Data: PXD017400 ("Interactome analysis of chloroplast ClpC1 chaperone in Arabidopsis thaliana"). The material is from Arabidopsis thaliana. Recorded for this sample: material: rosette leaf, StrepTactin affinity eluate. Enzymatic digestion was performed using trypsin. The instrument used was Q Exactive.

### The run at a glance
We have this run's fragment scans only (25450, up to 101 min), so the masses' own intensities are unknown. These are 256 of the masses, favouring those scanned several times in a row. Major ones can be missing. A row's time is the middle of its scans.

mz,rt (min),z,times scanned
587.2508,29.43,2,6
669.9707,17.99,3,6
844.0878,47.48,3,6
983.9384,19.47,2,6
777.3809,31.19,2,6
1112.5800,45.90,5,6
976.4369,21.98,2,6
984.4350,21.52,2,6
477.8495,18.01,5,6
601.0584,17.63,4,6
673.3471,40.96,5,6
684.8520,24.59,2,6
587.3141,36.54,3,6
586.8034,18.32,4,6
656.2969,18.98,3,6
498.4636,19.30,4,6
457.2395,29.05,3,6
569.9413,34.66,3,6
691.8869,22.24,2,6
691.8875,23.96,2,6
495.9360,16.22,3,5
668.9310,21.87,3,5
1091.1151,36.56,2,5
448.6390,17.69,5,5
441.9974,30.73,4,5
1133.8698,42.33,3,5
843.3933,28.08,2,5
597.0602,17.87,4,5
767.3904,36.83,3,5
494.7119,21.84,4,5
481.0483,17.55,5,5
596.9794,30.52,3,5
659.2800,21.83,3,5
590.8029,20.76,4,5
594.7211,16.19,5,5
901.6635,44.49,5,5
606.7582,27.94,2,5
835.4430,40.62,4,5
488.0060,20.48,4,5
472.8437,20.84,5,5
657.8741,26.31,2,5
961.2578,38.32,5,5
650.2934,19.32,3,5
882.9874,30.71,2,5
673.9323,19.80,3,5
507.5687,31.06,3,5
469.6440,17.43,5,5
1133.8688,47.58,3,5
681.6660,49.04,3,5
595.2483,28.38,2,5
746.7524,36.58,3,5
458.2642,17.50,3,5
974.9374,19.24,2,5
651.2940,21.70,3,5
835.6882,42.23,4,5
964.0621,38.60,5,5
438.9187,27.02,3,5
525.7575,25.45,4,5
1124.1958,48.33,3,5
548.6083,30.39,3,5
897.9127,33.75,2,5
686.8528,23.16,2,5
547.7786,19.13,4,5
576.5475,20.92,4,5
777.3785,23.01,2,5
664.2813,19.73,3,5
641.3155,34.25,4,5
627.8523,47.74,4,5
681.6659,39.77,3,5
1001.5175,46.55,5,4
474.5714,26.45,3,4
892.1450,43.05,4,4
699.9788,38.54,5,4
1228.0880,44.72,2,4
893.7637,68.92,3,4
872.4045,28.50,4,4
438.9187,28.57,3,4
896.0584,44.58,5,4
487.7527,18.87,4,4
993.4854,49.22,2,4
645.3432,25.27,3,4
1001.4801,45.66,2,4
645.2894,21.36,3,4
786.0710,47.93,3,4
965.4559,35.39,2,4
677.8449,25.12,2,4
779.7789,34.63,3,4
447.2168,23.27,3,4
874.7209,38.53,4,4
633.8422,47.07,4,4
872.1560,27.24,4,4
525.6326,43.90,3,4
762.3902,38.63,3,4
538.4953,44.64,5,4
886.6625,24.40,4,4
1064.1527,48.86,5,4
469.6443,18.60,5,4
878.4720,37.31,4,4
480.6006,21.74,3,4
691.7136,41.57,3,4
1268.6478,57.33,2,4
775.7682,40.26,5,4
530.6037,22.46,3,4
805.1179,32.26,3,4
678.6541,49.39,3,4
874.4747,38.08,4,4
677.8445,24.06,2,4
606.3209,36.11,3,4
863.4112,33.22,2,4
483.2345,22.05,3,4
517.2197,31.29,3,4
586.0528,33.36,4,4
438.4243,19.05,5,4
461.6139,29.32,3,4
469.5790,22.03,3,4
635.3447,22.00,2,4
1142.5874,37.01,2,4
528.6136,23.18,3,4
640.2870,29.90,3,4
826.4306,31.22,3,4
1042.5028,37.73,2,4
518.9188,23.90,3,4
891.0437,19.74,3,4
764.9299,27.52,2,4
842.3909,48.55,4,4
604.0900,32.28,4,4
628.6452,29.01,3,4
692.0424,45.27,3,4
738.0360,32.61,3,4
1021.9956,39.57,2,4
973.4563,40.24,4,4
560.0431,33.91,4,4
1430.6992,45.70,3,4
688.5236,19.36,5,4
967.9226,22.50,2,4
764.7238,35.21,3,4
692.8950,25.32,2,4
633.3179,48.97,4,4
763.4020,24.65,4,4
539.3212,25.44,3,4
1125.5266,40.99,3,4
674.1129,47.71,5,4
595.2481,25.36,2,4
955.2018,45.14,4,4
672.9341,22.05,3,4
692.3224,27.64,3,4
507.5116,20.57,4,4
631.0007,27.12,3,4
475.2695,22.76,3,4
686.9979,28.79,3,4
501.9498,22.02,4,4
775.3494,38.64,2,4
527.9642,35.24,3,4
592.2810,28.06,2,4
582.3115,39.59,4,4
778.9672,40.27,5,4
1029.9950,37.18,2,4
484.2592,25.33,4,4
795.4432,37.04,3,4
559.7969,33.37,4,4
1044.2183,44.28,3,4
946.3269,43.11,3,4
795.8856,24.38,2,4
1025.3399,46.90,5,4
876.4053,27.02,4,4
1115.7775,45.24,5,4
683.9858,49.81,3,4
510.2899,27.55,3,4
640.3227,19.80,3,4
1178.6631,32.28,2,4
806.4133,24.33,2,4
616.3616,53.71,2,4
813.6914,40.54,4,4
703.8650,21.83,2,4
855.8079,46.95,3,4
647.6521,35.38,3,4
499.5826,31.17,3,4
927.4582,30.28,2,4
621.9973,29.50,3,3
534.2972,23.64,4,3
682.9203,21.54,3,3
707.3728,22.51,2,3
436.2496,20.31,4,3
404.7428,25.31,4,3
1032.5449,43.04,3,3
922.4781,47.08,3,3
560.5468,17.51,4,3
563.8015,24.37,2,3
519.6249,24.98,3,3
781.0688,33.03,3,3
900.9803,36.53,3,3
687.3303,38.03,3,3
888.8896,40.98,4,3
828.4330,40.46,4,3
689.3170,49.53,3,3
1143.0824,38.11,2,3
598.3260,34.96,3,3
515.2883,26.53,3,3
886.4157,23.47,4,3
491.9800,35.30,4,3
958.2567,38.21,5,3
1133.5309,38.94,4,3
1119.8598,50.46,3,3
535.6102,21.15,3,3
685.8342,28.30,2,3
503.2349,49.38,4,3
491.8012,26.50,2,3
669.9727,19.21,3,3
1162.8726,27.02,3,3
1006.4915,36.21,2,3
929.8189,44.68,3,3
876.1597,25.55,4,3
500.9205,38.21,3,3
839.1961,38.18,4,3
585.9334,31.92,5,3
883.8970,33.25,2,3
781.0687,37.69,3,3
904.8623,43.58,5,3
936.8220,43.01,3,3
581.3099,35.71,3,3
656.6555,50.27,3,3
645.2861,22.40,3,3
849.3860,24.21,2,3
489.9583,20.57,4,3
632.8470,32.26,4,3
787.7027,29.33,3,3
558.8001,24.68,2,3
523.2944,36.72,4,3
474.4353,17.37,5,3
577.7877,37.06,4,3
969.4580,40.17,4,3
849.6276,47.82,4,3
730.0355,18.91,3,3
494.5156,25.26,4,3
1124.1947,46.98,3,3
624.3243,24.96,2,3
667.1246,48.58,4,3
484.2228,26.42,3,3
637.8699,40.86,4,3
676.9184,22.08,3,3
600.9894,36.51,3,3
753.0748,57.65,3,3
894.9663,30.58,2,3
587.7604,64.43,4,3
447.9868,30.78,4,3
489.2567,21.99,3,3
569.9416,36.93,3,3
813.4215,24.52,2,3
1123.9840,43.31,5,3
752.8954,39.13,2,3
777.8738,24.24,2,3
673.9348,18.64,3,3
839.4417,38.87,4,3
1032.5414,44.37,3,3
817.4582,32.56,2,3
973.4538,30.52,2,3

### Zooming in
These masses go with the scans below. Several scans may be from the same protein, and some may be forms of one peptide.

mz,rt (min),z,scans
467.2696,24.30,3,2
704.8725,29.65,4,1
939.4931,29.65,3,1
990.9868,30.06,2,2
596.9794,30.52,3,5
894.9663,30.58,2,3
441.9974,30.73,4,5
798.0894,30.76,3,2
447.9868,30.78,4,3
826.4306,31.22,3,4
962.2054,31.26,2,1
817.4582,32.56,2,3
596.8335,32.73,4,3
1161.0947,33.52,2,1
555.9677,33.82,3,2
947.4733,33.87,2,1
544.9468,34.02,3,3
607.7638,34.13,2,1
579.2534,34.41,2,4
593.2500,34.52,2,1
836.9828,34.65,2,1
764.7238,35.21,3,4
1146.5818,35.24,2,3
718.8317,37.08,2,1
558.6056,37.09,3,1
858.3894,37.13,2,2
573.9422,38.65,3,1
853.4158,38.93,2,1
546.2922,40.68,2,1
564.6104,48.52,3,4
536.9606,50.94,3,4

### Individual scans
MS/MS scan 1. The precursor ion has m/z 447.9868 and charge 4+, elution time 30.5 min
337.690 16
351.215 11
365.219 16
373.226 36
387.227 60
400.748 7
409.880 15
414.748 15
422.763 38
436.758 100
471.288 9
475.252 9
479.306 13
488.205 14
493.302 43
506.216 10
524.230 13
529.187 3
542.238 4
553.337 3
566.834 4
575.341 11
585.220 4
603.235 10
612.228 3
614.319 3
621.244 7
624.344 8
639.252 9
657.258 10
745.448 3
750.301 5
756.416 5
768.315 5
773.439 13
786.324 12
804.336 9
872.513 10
Peaks accounted for:
- 337.690: b5 2+
- 387.227: b6 2+
- 436.758: b7 2+
- 475.252: int VLFD
- 493.302: b8 2+
- 524.230: y4-H2O
- 529.187: int LFDE(+23.96)
- 542.238: y4
- 566.834: b9 2+
- 624.344: b10 2+
- 639.252: y5-H2O
- 657.258: y5
- 745.448: a6
- 756.416: b6-NH3
- 773.439: b6
- 786.324: y6-H2O
- 804.336: y6
- 872.513: b7
Putative peptide: RRPYTVVLFDEIEK with an aluminium ion in place of three protons (+23.958 Da); the site is not settled
Est. probability: 0.40
Other candidates: something else (prob. 0.60)
From: Chaperone protein ClpC1, chloroplastic (CLPC1, Q9FI56), if the peptide is right

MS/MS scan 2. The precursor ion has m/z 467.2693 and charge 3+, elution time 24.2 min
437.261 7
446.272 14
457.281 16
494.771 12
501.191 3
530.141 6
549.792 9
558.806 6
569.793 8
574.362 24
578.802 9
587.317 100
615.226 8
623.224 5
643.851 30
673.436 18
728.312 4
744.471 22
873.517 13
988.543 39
Peaks accounted for:
- 437.261: y8 2+
- 446.272: y4
- 494.771: y9 2+
- 549.792: y10-H2O 2+
- 558.806: y10 2+
- 574.362: y5
- 578.802: y11-NH3 2+
- 587.317: y11 2+
- 643.851: y12 2+
- 673.436: y6
- 744.471: y7
- 873.517: y8
- 988.543: y9
Putative peptide: IIGQDEAVKAISR
Est. probability: 0.99
From: Chaperone protein ClpC1, chloroplastic (CLPC1, Q9FI56)

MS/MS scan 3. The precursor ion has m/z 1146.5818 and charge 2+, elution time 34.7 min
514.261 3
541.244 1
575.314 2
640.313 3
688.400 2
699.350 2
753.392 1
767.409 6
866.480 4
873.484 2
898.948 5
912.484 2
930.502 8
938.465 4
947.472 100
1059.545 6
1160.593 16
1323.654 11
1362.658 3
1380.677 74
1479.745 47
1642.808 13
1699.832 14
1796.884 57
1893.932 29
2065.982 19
Peaks accounted for:
- 575.314: y5
- 688.400: y6
- 873.484: y8
- 898.948: y17 2+
- 912.484: b9
- 930.502: y9
- 938.465: y18-H2O 2+
- 947.472: y18 2+
- 1059.545: y10
- 1160.593: y11
- 1323.654: y12
- 1362.658: b13
- 1380.677: y13
- 1479.745: y14
- 1642.808: y15
- 1699.832: y16
- 1796.884: y17
- 1893.932: y18
- 2065.982: y20
Putative peptide: LIGS(+27.99)PPGYVGYTEGGQLTEAVR
Est. probability: 0.85
Other candidates: something else (prob. 0.15)
From: Chaperone protein ClpC1, chloroplastic (CLPC1, Q9FI56) (or a close relative)

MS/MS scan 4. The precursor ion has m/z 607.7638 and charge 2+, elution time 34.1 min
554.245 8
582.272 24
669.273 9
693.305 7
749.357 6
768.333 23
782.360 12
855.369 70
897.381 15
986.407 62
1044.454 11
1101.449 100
Peaks accounted for:
- 582.272: y4
- 768.333: y5
- 855.369: y6
- 986.407: y7
- 1101.449: y8
Putative peptide: LDMSE(+57.02)FMER
Est. probability: 0.75
Other candidates: something else (prob. 0.25)
From: Chaperone protein ClpC1, chloroplastic (CLPC1, Q9FI56) (or a close relative), if the peptide is right

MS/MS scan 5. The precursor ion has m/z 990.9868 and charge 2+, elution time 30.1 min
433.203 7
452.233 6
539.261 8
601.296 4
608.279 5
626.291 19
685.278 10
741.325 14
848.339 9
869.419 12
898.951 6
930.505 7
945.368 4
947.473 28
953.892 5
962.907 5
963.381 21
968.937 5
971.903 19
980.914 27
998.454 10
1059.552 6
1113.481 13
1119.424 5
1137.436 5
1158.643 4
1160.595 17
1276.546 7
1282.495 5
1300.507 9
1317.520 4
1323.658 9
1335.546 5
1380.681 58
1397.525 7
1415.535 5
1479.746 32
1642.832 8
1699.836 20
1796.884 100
Compared with scan 3, the neutral mass is about 311.19 Da lighter. Recurring here: that scan's y11, y12, y13, y14, y16, y17, y17 2+ and y18 2+. Moved by the same mass: that scan's b9 to 601.296 (b6 here).
Peaks accounted for:
- 601.296: b6
- 898.951: y17 2+
- 930.505: y9
- 947.473: y18 2+
- 1059.552: y10
- 1160.595: y11
- 1276.546: b13-NH3
- 1323.658: y12
- 1380.681: y13
- 1479.746: y14
- 1699.836: y16
- 1796.884: y17
Putative peptide: SPPGYVGYTEGGQLTEAVR
Est. probability: 0.99
From: Chaperone protein ClpC1, chloroplastic (CLPC1, Q9FI56) (or a close relative)

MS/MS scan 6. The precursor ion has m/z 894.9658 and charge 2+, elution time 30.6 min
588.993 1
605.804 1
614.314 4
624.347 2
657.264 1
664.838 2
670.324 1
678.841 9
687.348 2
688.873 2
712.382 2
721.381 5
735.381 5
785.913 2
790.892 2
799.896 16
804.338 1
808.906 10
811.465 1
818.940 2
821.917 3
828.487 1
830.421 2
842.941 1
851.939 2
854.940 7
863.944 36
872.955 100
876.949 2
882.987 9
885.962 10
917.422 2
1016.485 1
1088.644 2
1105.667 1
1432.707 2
Peaks accounted for: no assignments
Putative peptide: no confident match

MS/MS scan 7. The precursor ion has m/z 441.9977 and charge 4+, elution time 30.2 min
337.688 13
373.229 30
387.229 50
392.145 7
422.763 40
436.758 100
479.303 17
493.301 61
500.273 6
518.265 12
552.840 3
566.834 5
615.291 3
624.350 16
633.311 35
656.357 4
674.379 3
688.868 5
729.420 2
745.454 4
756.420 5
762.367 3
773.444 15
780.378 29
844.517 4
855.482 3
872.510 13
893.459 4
Peaks accounted for:
- 337.688: b5 2+
- 387.229: b6 2+
- 392.145: int FDE
- 436.758: b7 2+
- 493.301: b8 2+
- 500.273: y4-H2O
- 566.834: b9 2+
- 615.291: y5-H2O
- 624.350: b10 2+
- 633.311: y5
- 656.357: b5-H2O
- 674.379: b5
- 688.868: b11 2+
- 756.420: b6-NH3
- 762.367: y6-H2O
- 773.444: b6
- 780.378: y6
- 844.517: a7
- 855.482: b7-NH3
- 872.510: b7
- 893.459: y7
Putative peptide: RRPYTVVLFDEIEK
Est. probability: 0.99
From: Chaperone protein ClpC1, chloroplastic (CLPC1, Q9FI56)

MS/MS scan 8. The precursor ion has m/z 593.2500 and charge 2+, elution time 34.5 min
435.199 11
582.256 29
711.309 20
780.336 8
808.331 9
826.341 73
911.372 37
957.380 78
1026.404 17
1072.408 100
Peaks accounted for:
- 435.199: y3
- 711.309: y5
- 808.331: y6-H2O
- 826.341: y6
- 957.380: y7
- 1072.408: y8
Putative peptide: LDMS(+27.99)EFMER
Est. probability: 0.90
From: Chaperone protein ClpC1, chloroplastic (CLPC1, Q9FI56) (or a close relative)

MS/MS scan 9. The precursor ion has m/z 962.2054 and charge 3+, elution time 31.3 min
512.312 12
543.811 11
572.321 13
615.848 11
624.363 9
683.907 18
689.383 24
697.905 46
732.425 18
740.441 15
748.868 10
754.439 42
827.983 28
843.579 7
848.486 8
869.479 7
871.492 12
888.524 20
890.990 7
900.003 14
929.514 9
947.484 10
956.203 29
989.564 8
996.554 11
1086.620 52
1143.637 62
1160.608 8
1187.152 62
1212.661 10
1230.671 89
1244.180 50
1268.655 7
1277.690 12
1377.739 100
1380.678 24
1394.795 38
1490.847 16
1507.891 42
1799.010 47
Peaks accounted for:
- 512.312: b5
- 543.811: y11 2+
- 572.321: y12 2+
- 615.848: y13 2+
- 624.363: b12 2+
- 689.383: y14 2+
- 697.905: b13 2+
- 732.425: y7
- 754.439: b14 2+
- 827.983: b15 2+
- 871.492: b16 2+
- 888.524: y9
- 890.990: b17-H2O 2+
- 900.003: b17 2+
- 956.203: parent-H2O 3+
- 989.564: y10
- 1086.620: y11
- 1143.637: y12
- 1187.152: y23 2+
- 1212.661: y13-H2O
- 1230.671: y13
- 1244.180: y24 2+
- 1277.690: b25 2+
- 1377.739: y14
- 1394.795: b13
- 1490.847: y15
- 1507.891: b14
- 1799.010: b17
Putative peptide: VGLKNPNRPIASFIFSGPTGVGKSELAK
Est. probability: 0.90
From: Chaperone protein ClpC1, chloroplastic (CLPC1, Q9FI56) (or a close relative)

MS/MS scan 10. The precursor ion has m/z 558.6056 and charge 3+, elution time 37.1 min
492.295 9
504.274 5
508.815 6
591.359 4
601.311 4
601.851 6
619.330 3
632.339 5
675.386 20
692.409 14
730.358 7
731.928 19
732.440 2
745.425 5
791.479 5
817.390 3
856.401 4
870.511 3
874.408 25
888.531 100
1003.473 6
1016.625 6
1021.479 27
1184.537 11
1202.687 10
Peaks accounted for:
- 601.311: y5-H2O
- 619.330: y5
- 730.358: y6
- 817.390: y7
- 856.401: y8-H2O
- 874.408: y8
- 1003.473: y9-H2O
- 1021.479: y9
- 1184.537: b11
Putative peptide: ALAAYYFGSE(-18.01)EAMIR
Est. probability: 0.25
Other candidates: ALAAYYFGSEE(-18.01)AMIR (prob. 0.10); something else (prob. 0.65)
The site of the modification is ambiguous.
From: Chaperone protein ClpC1, chloroplastic (CLPC1, Q9FI56) (or a close relative), if the peptide is right

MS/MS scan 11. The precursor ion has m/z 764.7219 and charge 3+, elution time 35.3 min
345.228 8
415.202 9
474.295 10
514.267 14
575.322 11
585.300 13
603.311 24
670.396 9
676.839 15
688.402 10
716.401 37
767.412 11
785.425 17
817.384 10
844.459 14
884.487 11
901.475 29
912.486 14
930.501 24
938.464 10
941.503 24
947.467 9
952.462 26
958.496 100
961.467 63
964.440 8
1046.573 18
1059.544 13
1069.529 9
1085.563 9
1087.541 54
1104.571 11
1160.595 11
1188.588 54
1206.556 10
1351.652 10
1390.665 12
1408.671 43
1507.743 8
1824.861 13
Peaks accounted for:
- 345.228: y3
- 514.267: int PPGYV
- 585.300: y5-H2O
- 603.311: y5
- 716.401: y6
- 767.412: b8-H2O
- 785.425: b8
- 844.459: y7
- 884.487: b9
- 901.475: y8
- 941.503: b10
- 952.462: y18-H2O 2+
- 958.496: y9
- 961.467: y18 2+
- 1069.529: y10-H2O
- 1087.541: y10
- 1104.571: b11
- 1188.588: y11
- 1351.652: y12
- 1390.665: y13-H2O
- 1408.671: y13
- 1507.743: y14
- 1824.861: y17
Putative peptide: LIGSPPGYVGYTEGGQLT(+27.99)EAVR
Est. probability: 0.85
Other candidates: something else (prob. 0.15)
From: Chaperone protein ClpC1, chloroplastic (CLPC1, Q9FI56) (or a close relative)

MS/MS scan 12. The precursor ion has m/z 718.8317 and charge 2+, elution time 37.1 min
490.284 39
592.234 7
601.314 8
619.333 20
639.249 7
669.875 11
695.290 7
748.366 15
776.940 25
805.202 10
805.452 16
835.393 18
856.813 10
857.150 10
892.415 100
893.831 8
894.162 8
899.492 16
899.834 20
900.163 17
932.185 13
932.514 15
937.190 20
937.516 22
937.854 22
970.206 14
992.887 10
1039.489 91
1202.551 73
Peaks accounted for:
- 490.284: y4
- 601.314: y5-H2O
- 619.333: y5
- 748.366: y6
- 835.393: y7
- 892.415: y8
- 1039.489: y9
- 1202.551: y10
Putative peptide: AYYFGSEEAMIR
Est. probability: 0.99
From: Chaperone protein ClpC1, chloroplastic (CLPC1, Q9FI56) (or a close relative)

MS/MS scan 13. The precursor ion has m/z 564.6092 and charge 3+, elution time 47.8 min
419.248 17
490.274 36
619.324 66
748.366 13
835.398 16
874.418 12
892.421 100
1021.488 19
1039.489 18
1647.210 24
Compared with scan 12, the neutral mass is about 255.16 Da heavier. Recurring here: that scan's y5, y6, y7, y8 and y9.
Peaks accounted for:
- 419.248: y3
- 619.324: y5
- 748.366: y6
- 835.398: y7
- 874.418: y8-H2O
- 892.421: y8
- 1021.488: y9-H2O
- 1039.489: y9
Putative peptide: ALAAYYFGSEEAMIR
Est. probability: 0.99
From: Chaperone protein ClpC1, chloroplastic (CLPC1, Q9FI56) (or a close relative)

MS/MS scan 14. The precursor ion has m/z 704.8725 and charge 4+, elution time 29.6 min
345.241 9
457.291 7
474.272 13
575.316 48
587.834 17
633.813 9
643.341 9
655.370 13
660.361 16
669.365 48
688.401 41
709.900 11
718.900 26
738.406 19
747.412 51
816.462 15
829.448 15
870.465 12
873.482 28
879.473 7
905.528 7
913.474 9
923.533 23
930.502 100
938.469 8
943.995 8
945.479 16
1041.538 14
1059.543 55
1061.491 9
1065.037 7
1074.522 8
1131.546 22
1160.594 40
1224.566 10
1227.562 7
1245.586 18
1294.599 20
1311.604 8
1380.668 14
Against scan 5, the neutral mass is about 835.50 Da heavier. The peaks in common include scan 5's y9, y10, y11 and y13.
Peaks accounted for:
- 474.272: y4
- 575.316: y5
- 587.834: b12 2+
- 660.361: b13-H2O 2+
- 669.365: b13 2+
- 688.401: y6
- 709.900: b14-H2O 2+
- 718.900: b14 2+
- 738.406: b15-H2O 2+
- 747.412: b15 2+
- 816.462: y7
- 870.465: b17-H2O 2+
- 873.482: y8
- 879.473: b17 2+
- 905.528: b9-H2O
- 913.474: y9-NH3
- 923.533: b9
- 930.502: y9
- 938.469: y18-H2O 2+
- 943.995: b18 2+
- 1041.538: y10-H2O
- 1059.543: y10
- 1065.037: b21 2+
- 1160.594: y11
- 1380.668: y13
Putative peptide: HTVSKLIGSPPGYVGYTEGGQLTEAVR
Est. probability: 0.99
From: Chaperone protein ClpC1, chloroplastic (CLPC1, Q9FI56) (or a close relative)

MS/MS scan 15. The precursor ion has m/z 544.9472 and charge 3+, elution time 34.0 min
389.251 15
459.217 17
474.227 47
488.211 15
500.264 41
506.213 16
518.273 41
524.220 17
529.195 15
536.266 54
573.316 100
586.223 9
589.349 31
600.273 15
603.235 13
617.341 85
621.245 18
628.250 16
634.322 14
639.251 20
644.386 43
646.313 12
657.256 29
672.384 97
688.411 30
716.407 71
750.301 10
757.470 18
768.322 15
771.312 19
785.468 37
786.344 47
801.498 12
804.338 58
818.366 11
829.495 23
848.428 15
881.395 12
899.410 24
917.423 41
Peaks accounted for:
- 459.217: y7 2+
- 500.264: b4-H2O
- 518.273: b4
- 589.349: a5
- 617.341: b5
- 639.251: y5-H2O
- 688.411: a6
- 716.407: b6
- 801.498: a7
- 804.338: y6
- 829.495: b7
- 899.410: y7-H2O
- 917.423: y7
Putative peptide: RPYTVVLFDEIEK with an aluminium ion in place of three protons (+23.958 Da); the site is not settled
Est. probability: 0.40
Other candidates: something else (prob. 0.60)
From: Chaperone protein ClpC1, chloroplastic (CLPC1, Q9FI56), if the peptide is right

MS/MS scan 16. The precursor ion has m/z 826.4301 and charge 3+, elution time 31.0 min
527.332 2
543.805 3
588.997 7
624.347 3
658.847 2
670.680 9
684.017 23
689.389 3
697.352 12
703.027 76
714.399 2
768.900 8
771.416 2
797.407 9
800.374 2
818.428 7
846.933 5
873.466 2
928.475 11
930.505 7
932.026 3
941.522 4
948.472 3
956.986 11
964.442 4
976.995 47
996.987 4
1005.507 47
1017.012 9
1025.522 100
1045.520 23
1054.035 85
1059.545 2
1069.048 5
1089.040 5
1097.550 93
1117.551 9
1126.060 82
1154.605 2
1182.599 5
Peaks accounted for:
- 543.805: y9 2+
- 768.900: y13 2+
- 771.416: y6-NH3
- 797.407: y14 2+
- 846.933: y15 2+
- 928.475: y16 2+
- 941.522: b10
- 948.472: y17-NH3 2+
- 956.986: y17 2+
- 996.987: y18-NH3 2+
- 1005.507: y18 2+
- 1045.520: y19-NH3 2+
- 1054.035: y19 2+
- 1089.040: y20-NH3 2+
- 1097.550: y20 2+
- 1117.551: y21-NH3 2+
- 1126.060: y21 2+
- 1182.599: y22 2+
Putative peptide: LIGSPPGYVGYTEGGQLTE(+57.02)AVRR
Est. probability: 0.35
Other candidates: LIGSPPGYVGYTE(+57.02)GGQLTEAVRR (prob. 0.30); something else (prob. 0.35)
The site of the modification is ambiguous.
From: Chaperone protein ClpC1, chloroplastic (CLPC1, Q9FI56) (or a close relative), if the peptide is right

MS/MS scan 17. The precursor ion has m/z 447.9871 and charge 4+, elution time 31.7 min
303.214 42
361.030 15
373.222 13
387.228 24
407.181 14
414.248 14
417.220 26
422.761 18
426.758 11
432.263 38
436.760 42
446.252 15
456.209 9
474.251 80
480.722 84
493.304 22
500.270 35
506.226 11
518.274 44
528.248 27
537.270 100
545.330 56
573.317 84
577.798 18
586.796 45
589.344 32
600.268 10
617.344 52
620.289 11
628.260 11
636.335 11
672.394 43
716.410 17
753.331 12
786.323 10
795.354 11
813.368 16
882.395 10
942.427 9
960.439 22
Peaks accounted for: no assignments
Putative peptide: no peptide assigned

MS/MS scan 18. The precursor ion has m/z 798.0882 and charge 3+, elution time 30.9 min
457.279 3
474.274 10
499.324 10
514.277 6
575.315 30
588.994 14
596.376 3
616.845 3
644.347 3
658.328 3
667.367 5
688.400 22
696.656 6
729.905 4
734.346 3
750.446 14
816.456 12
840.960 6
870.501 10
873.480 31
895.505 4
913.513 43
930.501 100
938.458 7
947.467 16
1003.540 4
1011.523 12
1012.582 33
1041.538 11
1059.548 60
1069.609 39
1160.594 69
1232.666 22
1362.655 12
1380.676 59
Compared with scan 5, the neutral mass is about 411.28 Da heavier. The peaks in common include that scan's y9, y10, y11, y13 and y18 2+. Moved by the same mass: scan 5's b6 to 1012.582 (b10 here).
Peaks accounted for:
- 474.274: y4
- 499.324: b5
- 575.315: y5
- 596.376: b6
- 616.845: b12 2+
- 667.367: b13 2+
- 688.400: y6
- 750.446: b8
- 816.456: y7
- 873.480: y8
- 895.505: b9-H2O
- 913.513: b9
- 930.501: y9
- 938.458: y18-H2O 2+
- 947.467: y18 2+
- 1012.582: b10
- 1041.538: y10-H2O
- 1059.548: y10
- 1069.609: b11
- 1160.594: y11
- 1232.666: b12
- 1362.655: y13-H2O
- 1380.676: y13
Putative peptide: KLIGSPPGYVGYTEGGQLTEAVR
Est. probability: 0.99
From: Chaperone protein ClpC1, chloroplastic (CLPC1, Q9FI56) (or a close relative)

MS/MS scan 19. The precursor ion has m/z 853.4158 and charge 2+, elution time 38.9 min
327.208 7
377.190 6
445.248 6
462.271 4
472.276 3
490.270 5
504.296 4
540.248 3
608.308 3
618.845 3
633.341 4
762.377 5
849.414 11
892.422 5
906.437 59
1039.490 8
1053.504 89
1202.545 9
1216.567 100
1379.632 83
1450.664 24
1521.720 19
Relative to scan 13, this peptide measures about 14.01 Da heavier. Shifted by that mass: scan 13's y5 to 633.341, y6 to 762.377, y7 to 849.414, y8 to 906.437, y9 to 1053.504.
Peaks accounted for:
- 327.208: b4
- 462.271: a5
- 490.270: b5
- 504.296: y4
- 633.341: y5
- 762.377: y6
- 849.414: y7
- 906.437: y8
- 1053.504: y9
- 1202.545: b11
- 1216.567: y10
- 1379.632: y11
- 1450.664: y12
- 1521.720: y13
Putative peptide: ALAAYYFGSEEAMIR(+14.02)
Est. probability: 0.75
Other candidates: ALAAYYFGSEE(+14.02)AMIR (prob. 0.05); something else (prob. 0.20)
The site of the modification is ambiguous.
From: Chaperone protein ClpC1, chloroplastic (CLPC1, Q9FI56) (or a close relative)

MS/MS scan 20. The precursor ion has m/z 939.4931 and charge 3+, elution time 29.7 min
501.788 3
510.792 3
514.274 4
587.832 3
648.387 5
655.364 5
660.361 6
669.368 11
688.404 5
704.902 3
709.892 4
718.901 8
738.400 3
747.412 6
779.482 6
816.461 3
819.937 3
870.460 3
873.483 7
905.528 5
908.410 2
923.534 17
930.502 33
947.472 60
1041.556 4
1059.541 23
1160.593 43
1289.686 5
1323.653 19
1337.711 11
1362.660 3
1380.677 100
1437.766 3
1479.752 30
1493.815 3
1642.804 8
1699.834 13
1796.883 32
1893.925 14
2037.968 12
The same neutral mass as scan 14, in a different charge state and at about the same time. Recurring here: scan 14's b15 2+, y6, y7, y8, y9, y10, y11 and y13.
Peaks accounted for:
- 501.788: b10-H2O 2+
- 510.792: b10 2+
- 587.832: b12 2+
- 648.387: b6-H2O
- 660.361: b13-H2O 2+
- 669.368: b13 2+
- 688.404: y6
- 709.892: b14-H2O 2+
- 718.901: b14 2+
- 738.400: b15-H2O 2+
- 747.412: b15 2+
- 779.482: b7
- 816.461: y7
- 819.937: b16-H2O 2+
- 870.460: b17-H2O 2+
- 873.483: y8
- 905.528: b9-H2O
- 923.534: b9
- 930.502: y9
- 947.472: y18 2+
- 1059.541: y10
- 1160.593: y11
- 1289.686: y25 2+
- 1323.653: y12
- 1337.711: b13
- 1362.660: y13-H2O
- 1380.677: y13
- 1479.752: y14
- 1493.815: b15
- 1642.804: y15
- 1699.834: y16
- 1796.883: y17
- 1893.925: y18
- 2037.968: y20
Putative peptide: HTVSKLIGSPPGYVGYTEGGQLTEAVR
Est. probability: 0.99
From: Chaperone protein ClpC1, chloroplastic (CLPC1, Q9FI56) (or a close relative)

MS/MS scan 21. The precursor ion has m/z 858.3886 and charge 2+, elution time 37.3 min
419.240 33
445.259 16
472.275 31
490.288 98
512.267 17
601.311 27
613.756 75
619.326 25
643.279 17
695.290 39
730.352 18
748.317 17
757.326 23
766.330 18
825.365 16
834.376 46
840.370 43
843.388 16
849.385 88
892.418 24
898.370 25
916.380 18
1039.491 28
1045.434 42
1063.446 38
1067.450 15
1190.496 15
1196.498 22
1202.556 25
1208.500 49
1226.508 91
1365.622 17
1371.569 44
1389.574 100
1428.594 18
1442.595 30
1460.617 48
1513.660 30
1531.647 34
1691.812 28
Relative to scan 13, the neutral mass is about 23.96 Da heavier. Shared peaks include scan 13's y3 and y5. Shifted by that mass: scan 13's y8 to 916.380, y9 to 1063.446.
Peaks accounted for:
- 419.240: y3
- 472.275: y4-H2O
- 490.288: y4
- 601.311: y5-H2O
- 613.756: y10 2+
- 619.326: y5
- 695.290: y11 2+
- 757.326: y13-H2O 2+
- 766.330: y13 2+
- 849.385: parent-H2O 2+
- 898.370: y8-H2O
- 916.380: y8
- 1045.434: y9-H2O
- 1063.446: y9
- 1208.500: b11-H2O
- 1226.508: b11
- 1371.569: y11-H2O
- 1389.574: y11
- 1428.594: b13
- 1442.595: y12-H2O
- 1460.617: y12
- 1513.660: y13-H2O
- 1531.647: y13
Putative peptide: ALAAYYFGSEEAMIR and an aluminium ion in place of three protons (+23.958 Da), position not fixed by the fragments
Est. probability: 0.90
From: Chaperone protein ClpC1, chloroplastic (CLPC1, Q9FI56) (or a close relative)

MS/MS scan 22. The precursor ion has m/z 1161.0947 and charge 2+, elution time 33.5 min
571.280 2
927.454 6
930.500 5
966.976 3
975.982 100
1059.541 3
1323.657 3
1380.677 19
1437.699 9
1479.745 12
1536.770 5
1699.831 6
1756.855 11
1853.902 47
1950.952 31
Peaks accounted for:
- 927.454: y17 2+
- 930.500: y9
- 966.976: y18-H2O 2+
- 975.982: y18 2+
- 1380.677: y12
- 1437.699: y13
- 1536.770: y14
- 1699.831: y15
- 1756.855: y16
- 1853.902: y17
- 1950.952: y18
Putative peptide: LIGSPPGYVGYTE(+57.02)GGQLTEAVR
Est. probability: 0.20
Other candidates: LIGSPPGYVGYTEGGQLTE(+57.02)AVR (prob. 0.10); something else (prob. 0.70)
The site of the modification is ambiguous.
From: Chaperone protein ClpC1, chloroplastic (CLPC1, Q9FI56) (or a close relative), if the peptide is right

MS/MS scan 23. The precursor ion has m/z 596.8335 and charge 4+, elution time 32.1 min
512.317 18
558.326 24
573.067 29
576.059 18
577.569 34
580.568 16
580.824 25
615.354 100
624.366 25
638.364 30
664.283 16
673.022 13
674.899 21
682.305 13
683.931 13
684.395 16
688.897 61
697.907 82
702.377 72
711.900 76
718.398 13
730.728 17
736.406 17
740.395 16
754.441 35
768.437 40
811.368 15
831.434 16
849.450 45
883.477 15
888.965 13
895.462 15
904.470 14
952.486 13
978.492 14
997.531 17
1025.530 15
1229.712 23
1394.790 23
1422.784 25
Peaks accounted for:
- 512.317: b5
- 558.326: y6
- 615.354: y7
- 638.364: b12 2+
- 702.377: y8
- 711.900: b13 2+
- 768.437: b14 2+
- 831.434: y9-H2O
- 849.450: y9
- 1394.790: a13
- 1422.784: b13
Putative peptide: VGLKNPNRPIAS(+27.99)FIFSGPTGVGK
Est. probability: 0.30
Other candidates: something else (prob. 0.70)
From: Chaperone protein ClpC1, chloroplastic (CLPC1, Q9FI56) (or a close relative), if the peptide is right

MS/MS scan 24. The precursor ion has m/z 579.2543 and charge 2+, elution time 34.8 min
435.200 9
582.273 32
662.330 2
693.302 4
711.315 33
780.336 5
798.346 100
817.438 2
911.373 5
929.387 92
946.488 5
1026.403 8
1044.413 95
Against scan 8, the neutral mass is about 27.99 Da lighter. Recurring here: scan 8's y3 and y5. Moved by the same mass: scan 8's y6 to 798.346, y7 to 929.387, y8 to 1044.413.
Peaks accounted for:
- 435.200: y3
- 582.273: y4
- 693.302: y5-H2O
- 711.315: y5
- 780.336: y6-H2O
- 798.346: y6
- 911.373: y7-H2O
- 929.387: y7
- 1026.403: y8-H2O
- 1044.413: y8
Putative peptide: LDMSEFMER
Est. probability: 0.99
From: Chaperone protein ClpC1, chloroplastic (CLPC1, Q9FI56) (or a close relative)

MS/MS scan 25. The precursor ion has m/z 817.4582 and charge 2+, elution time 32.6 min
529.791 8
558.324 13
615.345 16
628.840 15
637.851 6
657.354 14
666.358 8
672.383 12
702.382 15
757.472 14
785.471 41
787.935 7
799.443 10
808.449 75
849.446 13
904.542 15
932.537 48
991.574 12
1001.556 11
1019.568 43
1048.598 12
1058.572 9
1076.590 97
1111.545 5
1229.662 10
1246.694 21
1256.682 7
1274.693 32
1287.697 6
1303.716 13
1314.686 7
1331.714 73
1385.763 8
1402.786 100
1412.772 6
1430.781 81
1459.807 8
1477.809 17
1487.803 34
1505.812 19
Peaks accounted for:
- 529.791: b10-H2O 2+
- 558.324: y6
- 615.345: y7
- 628.840: b12-H2O 2+
- 637.851: b12 2+
- 657.354: b13-H2O 2+
- 666.358: b13 2+
- 672.383: b6
- 702.382: y8
- 757.472: a7
- 785.471: b7
- 808.449: parent-H2O 2+
- 849.446: y9
- 904.542: a8
- 932.537: b8
- 991.574: a9
- 1001.556: b9-H2O
- 1019.568: b9
- 1048.598: a10
- 1058.572: b10-H2O
- 1076.590: b10
- 1246.694: a12
- 1256.682: b12-H2O
- 1274.693: b12
- 1303.716: a13
- 1314.686: b13-NH3
- 1331.714: b13
- 1402.786: a14
- 1412.772: b14-H2O
- 1430.781: b14
- 1459.807: y15-H2O
- 1477.809: y15
- 1487.803: b15
Putative peptide: RPIASFIFSGPTGVGK
Est. probability: 0.99
From: Chaperone protein ClpC1, chloroplastic (CLPC1, Q9FI56) (or a close relative)

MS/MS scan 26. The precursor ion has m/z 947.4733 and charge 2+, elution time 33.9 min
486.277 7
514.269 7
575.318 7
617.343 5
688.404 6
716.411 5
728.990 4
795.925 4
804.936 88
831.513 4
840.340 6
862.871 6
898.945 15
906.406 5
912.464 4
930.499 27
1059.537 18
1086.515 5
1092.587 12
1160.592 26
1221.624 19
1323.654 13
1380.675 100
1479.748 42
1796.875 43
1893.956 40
Compared with scan 5, the neutral mass is about 87.03 Da lighter. The peaks in common include that scan's y9, y10, y11, y12, y13, y14, y17 and y17 2+. Shifted by that mass: scan 5's b6 to 514.269 (b5 here).
Peaks accounted for:
- 514.269: b5
- 575.318: y5
- 688.404: y6
- 898.945: y17 2+
- 930.499: y9
- 1059.537: y10
- 1160.592: y11
- 1323.654: y12
- 1380.675: y13
- 1479.748: y14
- 1796.875: y17
Putative peptide: PPGYVGYTEGGQLTEAVR
Est. probability: 0.99
From: Chaperone protein ClpC1, chloroplastic (CLPC1, Q9FI56) (or a close relative)

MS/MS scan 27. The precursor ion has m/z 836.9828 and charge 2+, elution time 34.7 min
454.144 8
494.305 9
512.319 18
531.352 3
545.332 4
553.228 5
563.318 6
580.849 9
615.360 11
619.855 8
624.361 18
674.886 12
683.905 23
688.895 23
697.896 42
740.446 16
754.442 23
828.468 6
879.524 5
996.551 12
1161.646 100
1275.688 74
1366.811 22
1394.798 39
Relative to scan 9, this peptide measures about 1211.64 Da lighter. The peaks in common include scan 9's b5, b12 2+, b13, b13 2+ and b14 2+.
Peaks accounted for:
- 494.305: b5-H2O
- 512.319: b5
- 545.332: b10 2+
- 580.849: b11 2+
- 615.360: b12-H2O 2+
- 624.361: b12 2+
- 688.895: b13-H2O 2+
- 697.896: b13 2+
- 754.442: b14 2+
- 828.468: parent-NH3 2+
- 879.524: b8
- 1161.646: y10
- 1275.688: y11
- 1394.798: b13
Putative peptide: VGLKNPNRPIASFIF
Est. probability: 0.99
From: Chaperone protein ClpC1, chloroplastic (CLPC1, Q9FI56) (or a close relative)

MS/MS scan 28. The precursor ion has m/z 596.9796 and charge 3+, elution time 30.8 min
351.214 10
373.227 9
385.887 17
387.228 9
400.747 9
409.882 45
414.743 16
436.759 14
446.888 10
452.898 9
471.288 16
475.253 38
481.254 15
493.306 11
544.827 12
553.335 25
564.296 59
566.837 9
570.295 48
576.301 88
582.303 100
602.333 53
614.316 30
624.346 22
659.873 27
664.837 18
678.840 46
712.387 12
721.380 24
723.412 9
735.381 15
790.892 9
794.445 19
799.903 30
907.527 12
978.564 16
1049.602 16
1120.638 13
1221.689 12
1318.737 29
Peaks accounted for:
- 387.228: b6 2+
- 436.759: b7 2+
- 493.306: b8 2+
- 566.837: b9 2+
- 624.346: b10 2+
Putative peptide: RRPYTVVLFDEIEK + an aluminium ion in place of three protons (+23.958 Da) (site open)
Est. probability: 0.40
Other candidates: something else (prob. 0.60)
From: Chaperone protein ClpC1, chloroplastic (CLPC1, Q9FI56), if the peptide is right

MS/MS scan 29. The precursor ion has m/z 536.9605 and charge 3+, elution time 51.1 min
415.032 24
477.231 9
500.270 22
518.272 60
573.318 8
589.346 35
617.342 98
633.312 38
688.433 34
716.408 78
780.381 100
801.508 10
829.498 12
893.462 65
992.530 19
Against scan 7, this peptide measures about 156.10 Da lighter. Shared peaks include scan 7's y5, y6 and y7. Shifted by that mass: that scan's b5 to 518.272 (b4 here), b6 to 617.342 (b5 here), b7 to 716.408 (b6 here).
Peaks accounted for:
- 500.270: b4-H2O
- 518.272: b4
- 589.346: a5
- 617.342: b5
- 633.312: y5
- 716.408: b6
- 780.381: y6
- 829.498: b7
- 893.462: y7
- 992.530: y8
Putative peptide: RPYTVVLFDEIEK
Est. probability: 0.90
From: Chaperone protein ClpC1, chloroplastic (CLPC1, Q9FI56)

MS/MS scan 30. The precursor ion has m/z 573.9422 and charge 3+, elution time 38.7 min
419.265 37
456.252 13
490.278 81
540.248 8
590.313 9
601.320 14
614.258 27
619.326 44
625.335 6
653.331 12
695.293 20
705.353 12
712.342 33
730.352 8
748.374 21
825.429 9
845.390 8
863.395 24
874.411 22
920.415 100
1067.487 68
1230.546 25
Peaks accounted for:
- 490.278: y4
- 601.320: y5-H2O
- 619.326: y5
- 625.335: a6
- 653.331: b6
- 730.352: y6-H2O
- 748.374: y6
- 845.390: y7-H2O
- 863.395: y7
- 920.415: y8
- 1067.487: y9
- 1230.546: b11
Putative peptide: ALAAYYFGS(+27.99)EEAMIR
Est. probability: 0.40
Other candidates: something else (prob. 0.60)
From: Chaperone protein ClpC1, chloroplastic (CLPC1, Q9FI56) (or a close relative), if the peptide is right

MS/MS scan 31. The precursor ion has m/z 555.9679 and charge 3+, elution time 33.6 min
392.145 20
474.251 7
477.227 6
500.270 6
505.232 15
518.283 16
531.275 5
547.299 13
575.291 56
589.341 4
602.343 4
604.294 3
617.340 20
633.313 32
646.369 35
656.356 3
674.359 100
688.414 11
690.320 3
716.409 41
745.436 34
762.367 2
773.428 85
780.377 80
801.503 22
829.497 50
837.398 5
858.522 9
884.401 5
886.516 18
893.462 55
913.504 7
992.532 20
Compared with scan 29, this peptide measures about 57.02 Da heavier. Recurring here: that scan's y5, y6, y7 and y8. Moved by the same mass: scan 29's b4 to 575.291, b5 to 674.359, b6 to 773.428, b7 to 886.516.
Peaks accounted for:
- 392.145: int FDE
- 474.251: b3
- 500.270: y4-H2O
- 505.232: int LFDE
- 518.283: y4
- 547.299: a4
- 575.291: b4
- 633.313: y5
- 646.369: a5
- 656.356: b5-H2O
- 674.359: b5
- 745.436: a6
- 762.367: y6-H2O
- 773.428: b6
- 780.377: y6
- 858.522: a7
- 886.516: b7
- 893.462: y7
- 992.532: y8
Putative peptide: (+57.02)-RPYTVVLFDEIEK
Est. probability: 0.70
Other candidates: something else (prob. 0.30)
From: Chaperone protein ClpC1, chloroplastic (CLPC1, Q9FI56), if the peptide is right

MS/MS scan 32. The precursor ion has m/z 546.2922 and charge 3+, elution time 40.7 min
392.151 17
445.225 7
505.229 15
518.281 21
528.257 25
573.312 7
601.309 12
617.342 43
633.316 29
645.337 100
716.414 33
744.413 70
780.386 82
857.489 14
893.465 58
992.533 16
Compared with scan 29, the neutral mass is about 28.00 Da heavier. The peaks in common include scan 29's y5, y6, y7 and y8. Shifted by that mass: that scan's b5 to 645.337, b6 to 744.413, b7 to 857.489.
Peaks accounted for:
- 445.225: b3
- 505.229: int LFDE
- 518.281: y4
- 528.257: b4-H2O
- 617.342: a5
- 633.316: y5
- 645.337: b5
- 716.414: a6
- 744.413: b6
- 780.386: y6
- 857.489: b7
- 893.465: y7
- 992.533: y8
Putative peptide: (+27.99)-RPYTVVLFDEIEK
Est. probability: 0.75
Other candidates: RPYT(+27.99)VVLFDEIEK (prob. 0.05); something else (prob. 0.20)
The site of the modification is ambiguous.
From: Chaperone protein ClpC1, chloroplastic (CLPC1, Q9FI56)

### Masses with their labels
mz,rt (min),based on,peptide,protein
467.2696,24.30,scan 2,IIGQDEAVKAISR,CLPC1
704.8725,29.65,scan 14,HTVSKLIGSPPGYVGYTEGGQLTEAVR,CLPC1 (or a close relative)
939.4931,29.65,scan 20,HTVSKLIGSPPGYVGYTEGGQLTEAVR,CLPC1 (or a close relative)
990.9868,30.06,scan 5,SPPGYVGYTEGGQLTEAVR,CLPC1 (or a close relative)
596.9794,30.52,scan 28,"RRPYTVVLFDEIEK plus an aluminium ion in place of three protons (+23.958 Da), site not determined (only a guess)","CLPC1, if the peptide is right"
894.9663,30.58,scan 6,not assigned,-
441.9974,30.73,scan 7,RRPYTVVLFDEIEK,CLPC1
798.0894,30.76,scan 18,KLIGSPPGYVGYTEGGQLTEAVR,CLPC1 (or a close relative)
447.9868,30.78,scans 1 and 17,RRPYTVVLFDEIEK with an aluminium ion in place of three protons (+23.958 Da) (unlocalised) (only a guess),"CLPC1, if the peptide is right"
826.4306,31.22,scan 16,LIGSPPGYVGYTEGGQLTE(+57.02)AVRR (only a guess),"CLPC1 (or a close relative), if the peptide is right"
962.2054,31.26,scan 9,VGLKNPNRPIASFIFSGPTGVGKSELAK,CLPC1 (or a close relative)
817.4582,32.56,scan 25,RPIASFIFSGPTGVGK,CLPC1 (or a close relative)
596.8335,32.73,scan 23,VGLKNPNRPIAS(+27.99)FIFSGPTGVGK (only a guess),"CLPC1 (or a close relative), if the peptide is right"
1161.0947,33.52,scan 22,LIGSPPGYVGYTE(+57.02)GGQLTEAVR (only a guess),"CLPC1 (or a close relative), if the peptide is right"
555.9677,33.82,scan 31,(+57.02)-RPYTVVLFDEIEK (uncertain),"CLPC1, if the peptide is right"
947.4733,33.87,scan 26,PPGYVGYTEGGQLTEAVR,CLPC1 (or a close relative)
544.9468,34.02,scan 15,"RPYTVVLFDEIEK plus an aluminium ion in place of three protons (+23.958 Da), site not determined (only a guess)","CLPC1, if the peptide is right"
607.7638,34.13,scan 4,LDMSE(+57.02)FMER (uncertain),"CLPC1 (or a close relative), if the peptide is right"
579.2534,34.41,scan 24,LDMSEFMER,CLPC1 (or a close relative)
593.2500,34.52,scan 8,LDMS(+27.99)EFMER,CLPC1 (or a close relative)
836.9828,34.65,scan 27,VGLKNPNRPIASFIF,CLPC1 (or a close relative)
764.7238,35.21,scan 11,LIGSPPGYVGYTEGGQLT(+27.99)EAVR,CLPC1 (or a close relative)
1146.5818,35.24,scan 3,LIGS(+27.99)PPGYVGYTEGGQLTEAVR,CLPC1 (or a close relative)
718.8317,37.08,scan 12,AYYFGSEEAMIR,CLPC1 (or a close relative)
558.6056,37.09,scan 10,ALAAYYFGSE(-18.01)EAMIR (only a guess),"CLPC1 (or a close relative), if the peptide is right"
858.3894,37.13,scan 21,ALAAYYFGSEEAMIR with an aluminium ion in place of three protons (+23.958 Da) (unlocalised),CLPC1 (or a close relative)
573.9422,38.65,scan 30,ALAAYYFGS(+27.99)EEAMIR (only a guess),"CLPC1 (or a close relative), if the peptide is right"
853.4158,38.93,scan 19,ALAAYYFGSEEAMIR(+14.02) (site uncertain),CLPC1 (or a close relative)
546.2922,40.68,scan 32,(+27.99)-RPYTVVLFDEIEK (site uncertain),CLPC1
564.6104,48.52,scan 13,ALAAYYFGSEEAMIR,CLPC1 (or a close relative)
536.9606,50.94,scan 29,RPYTVVLFDEIEK,CLPC1

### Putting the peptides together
- Scans 2, 3, 5, 7, 8, 9, 11, 12, 13, 14, 18, 19, 20, 21, 24, 25, 26, 27, 29 and 32: 14 peptides of Chaperone protein ClpC1, chloroplastic (CLPC1, Q9FI56). These scans cover residues 610-622 and 629-721 of its 929 residues. 11 of the peptides could also come from a close relative. Scans 1, 4, 10, 15, 16, 22, 23, 28, 30 and 31 may belong here too.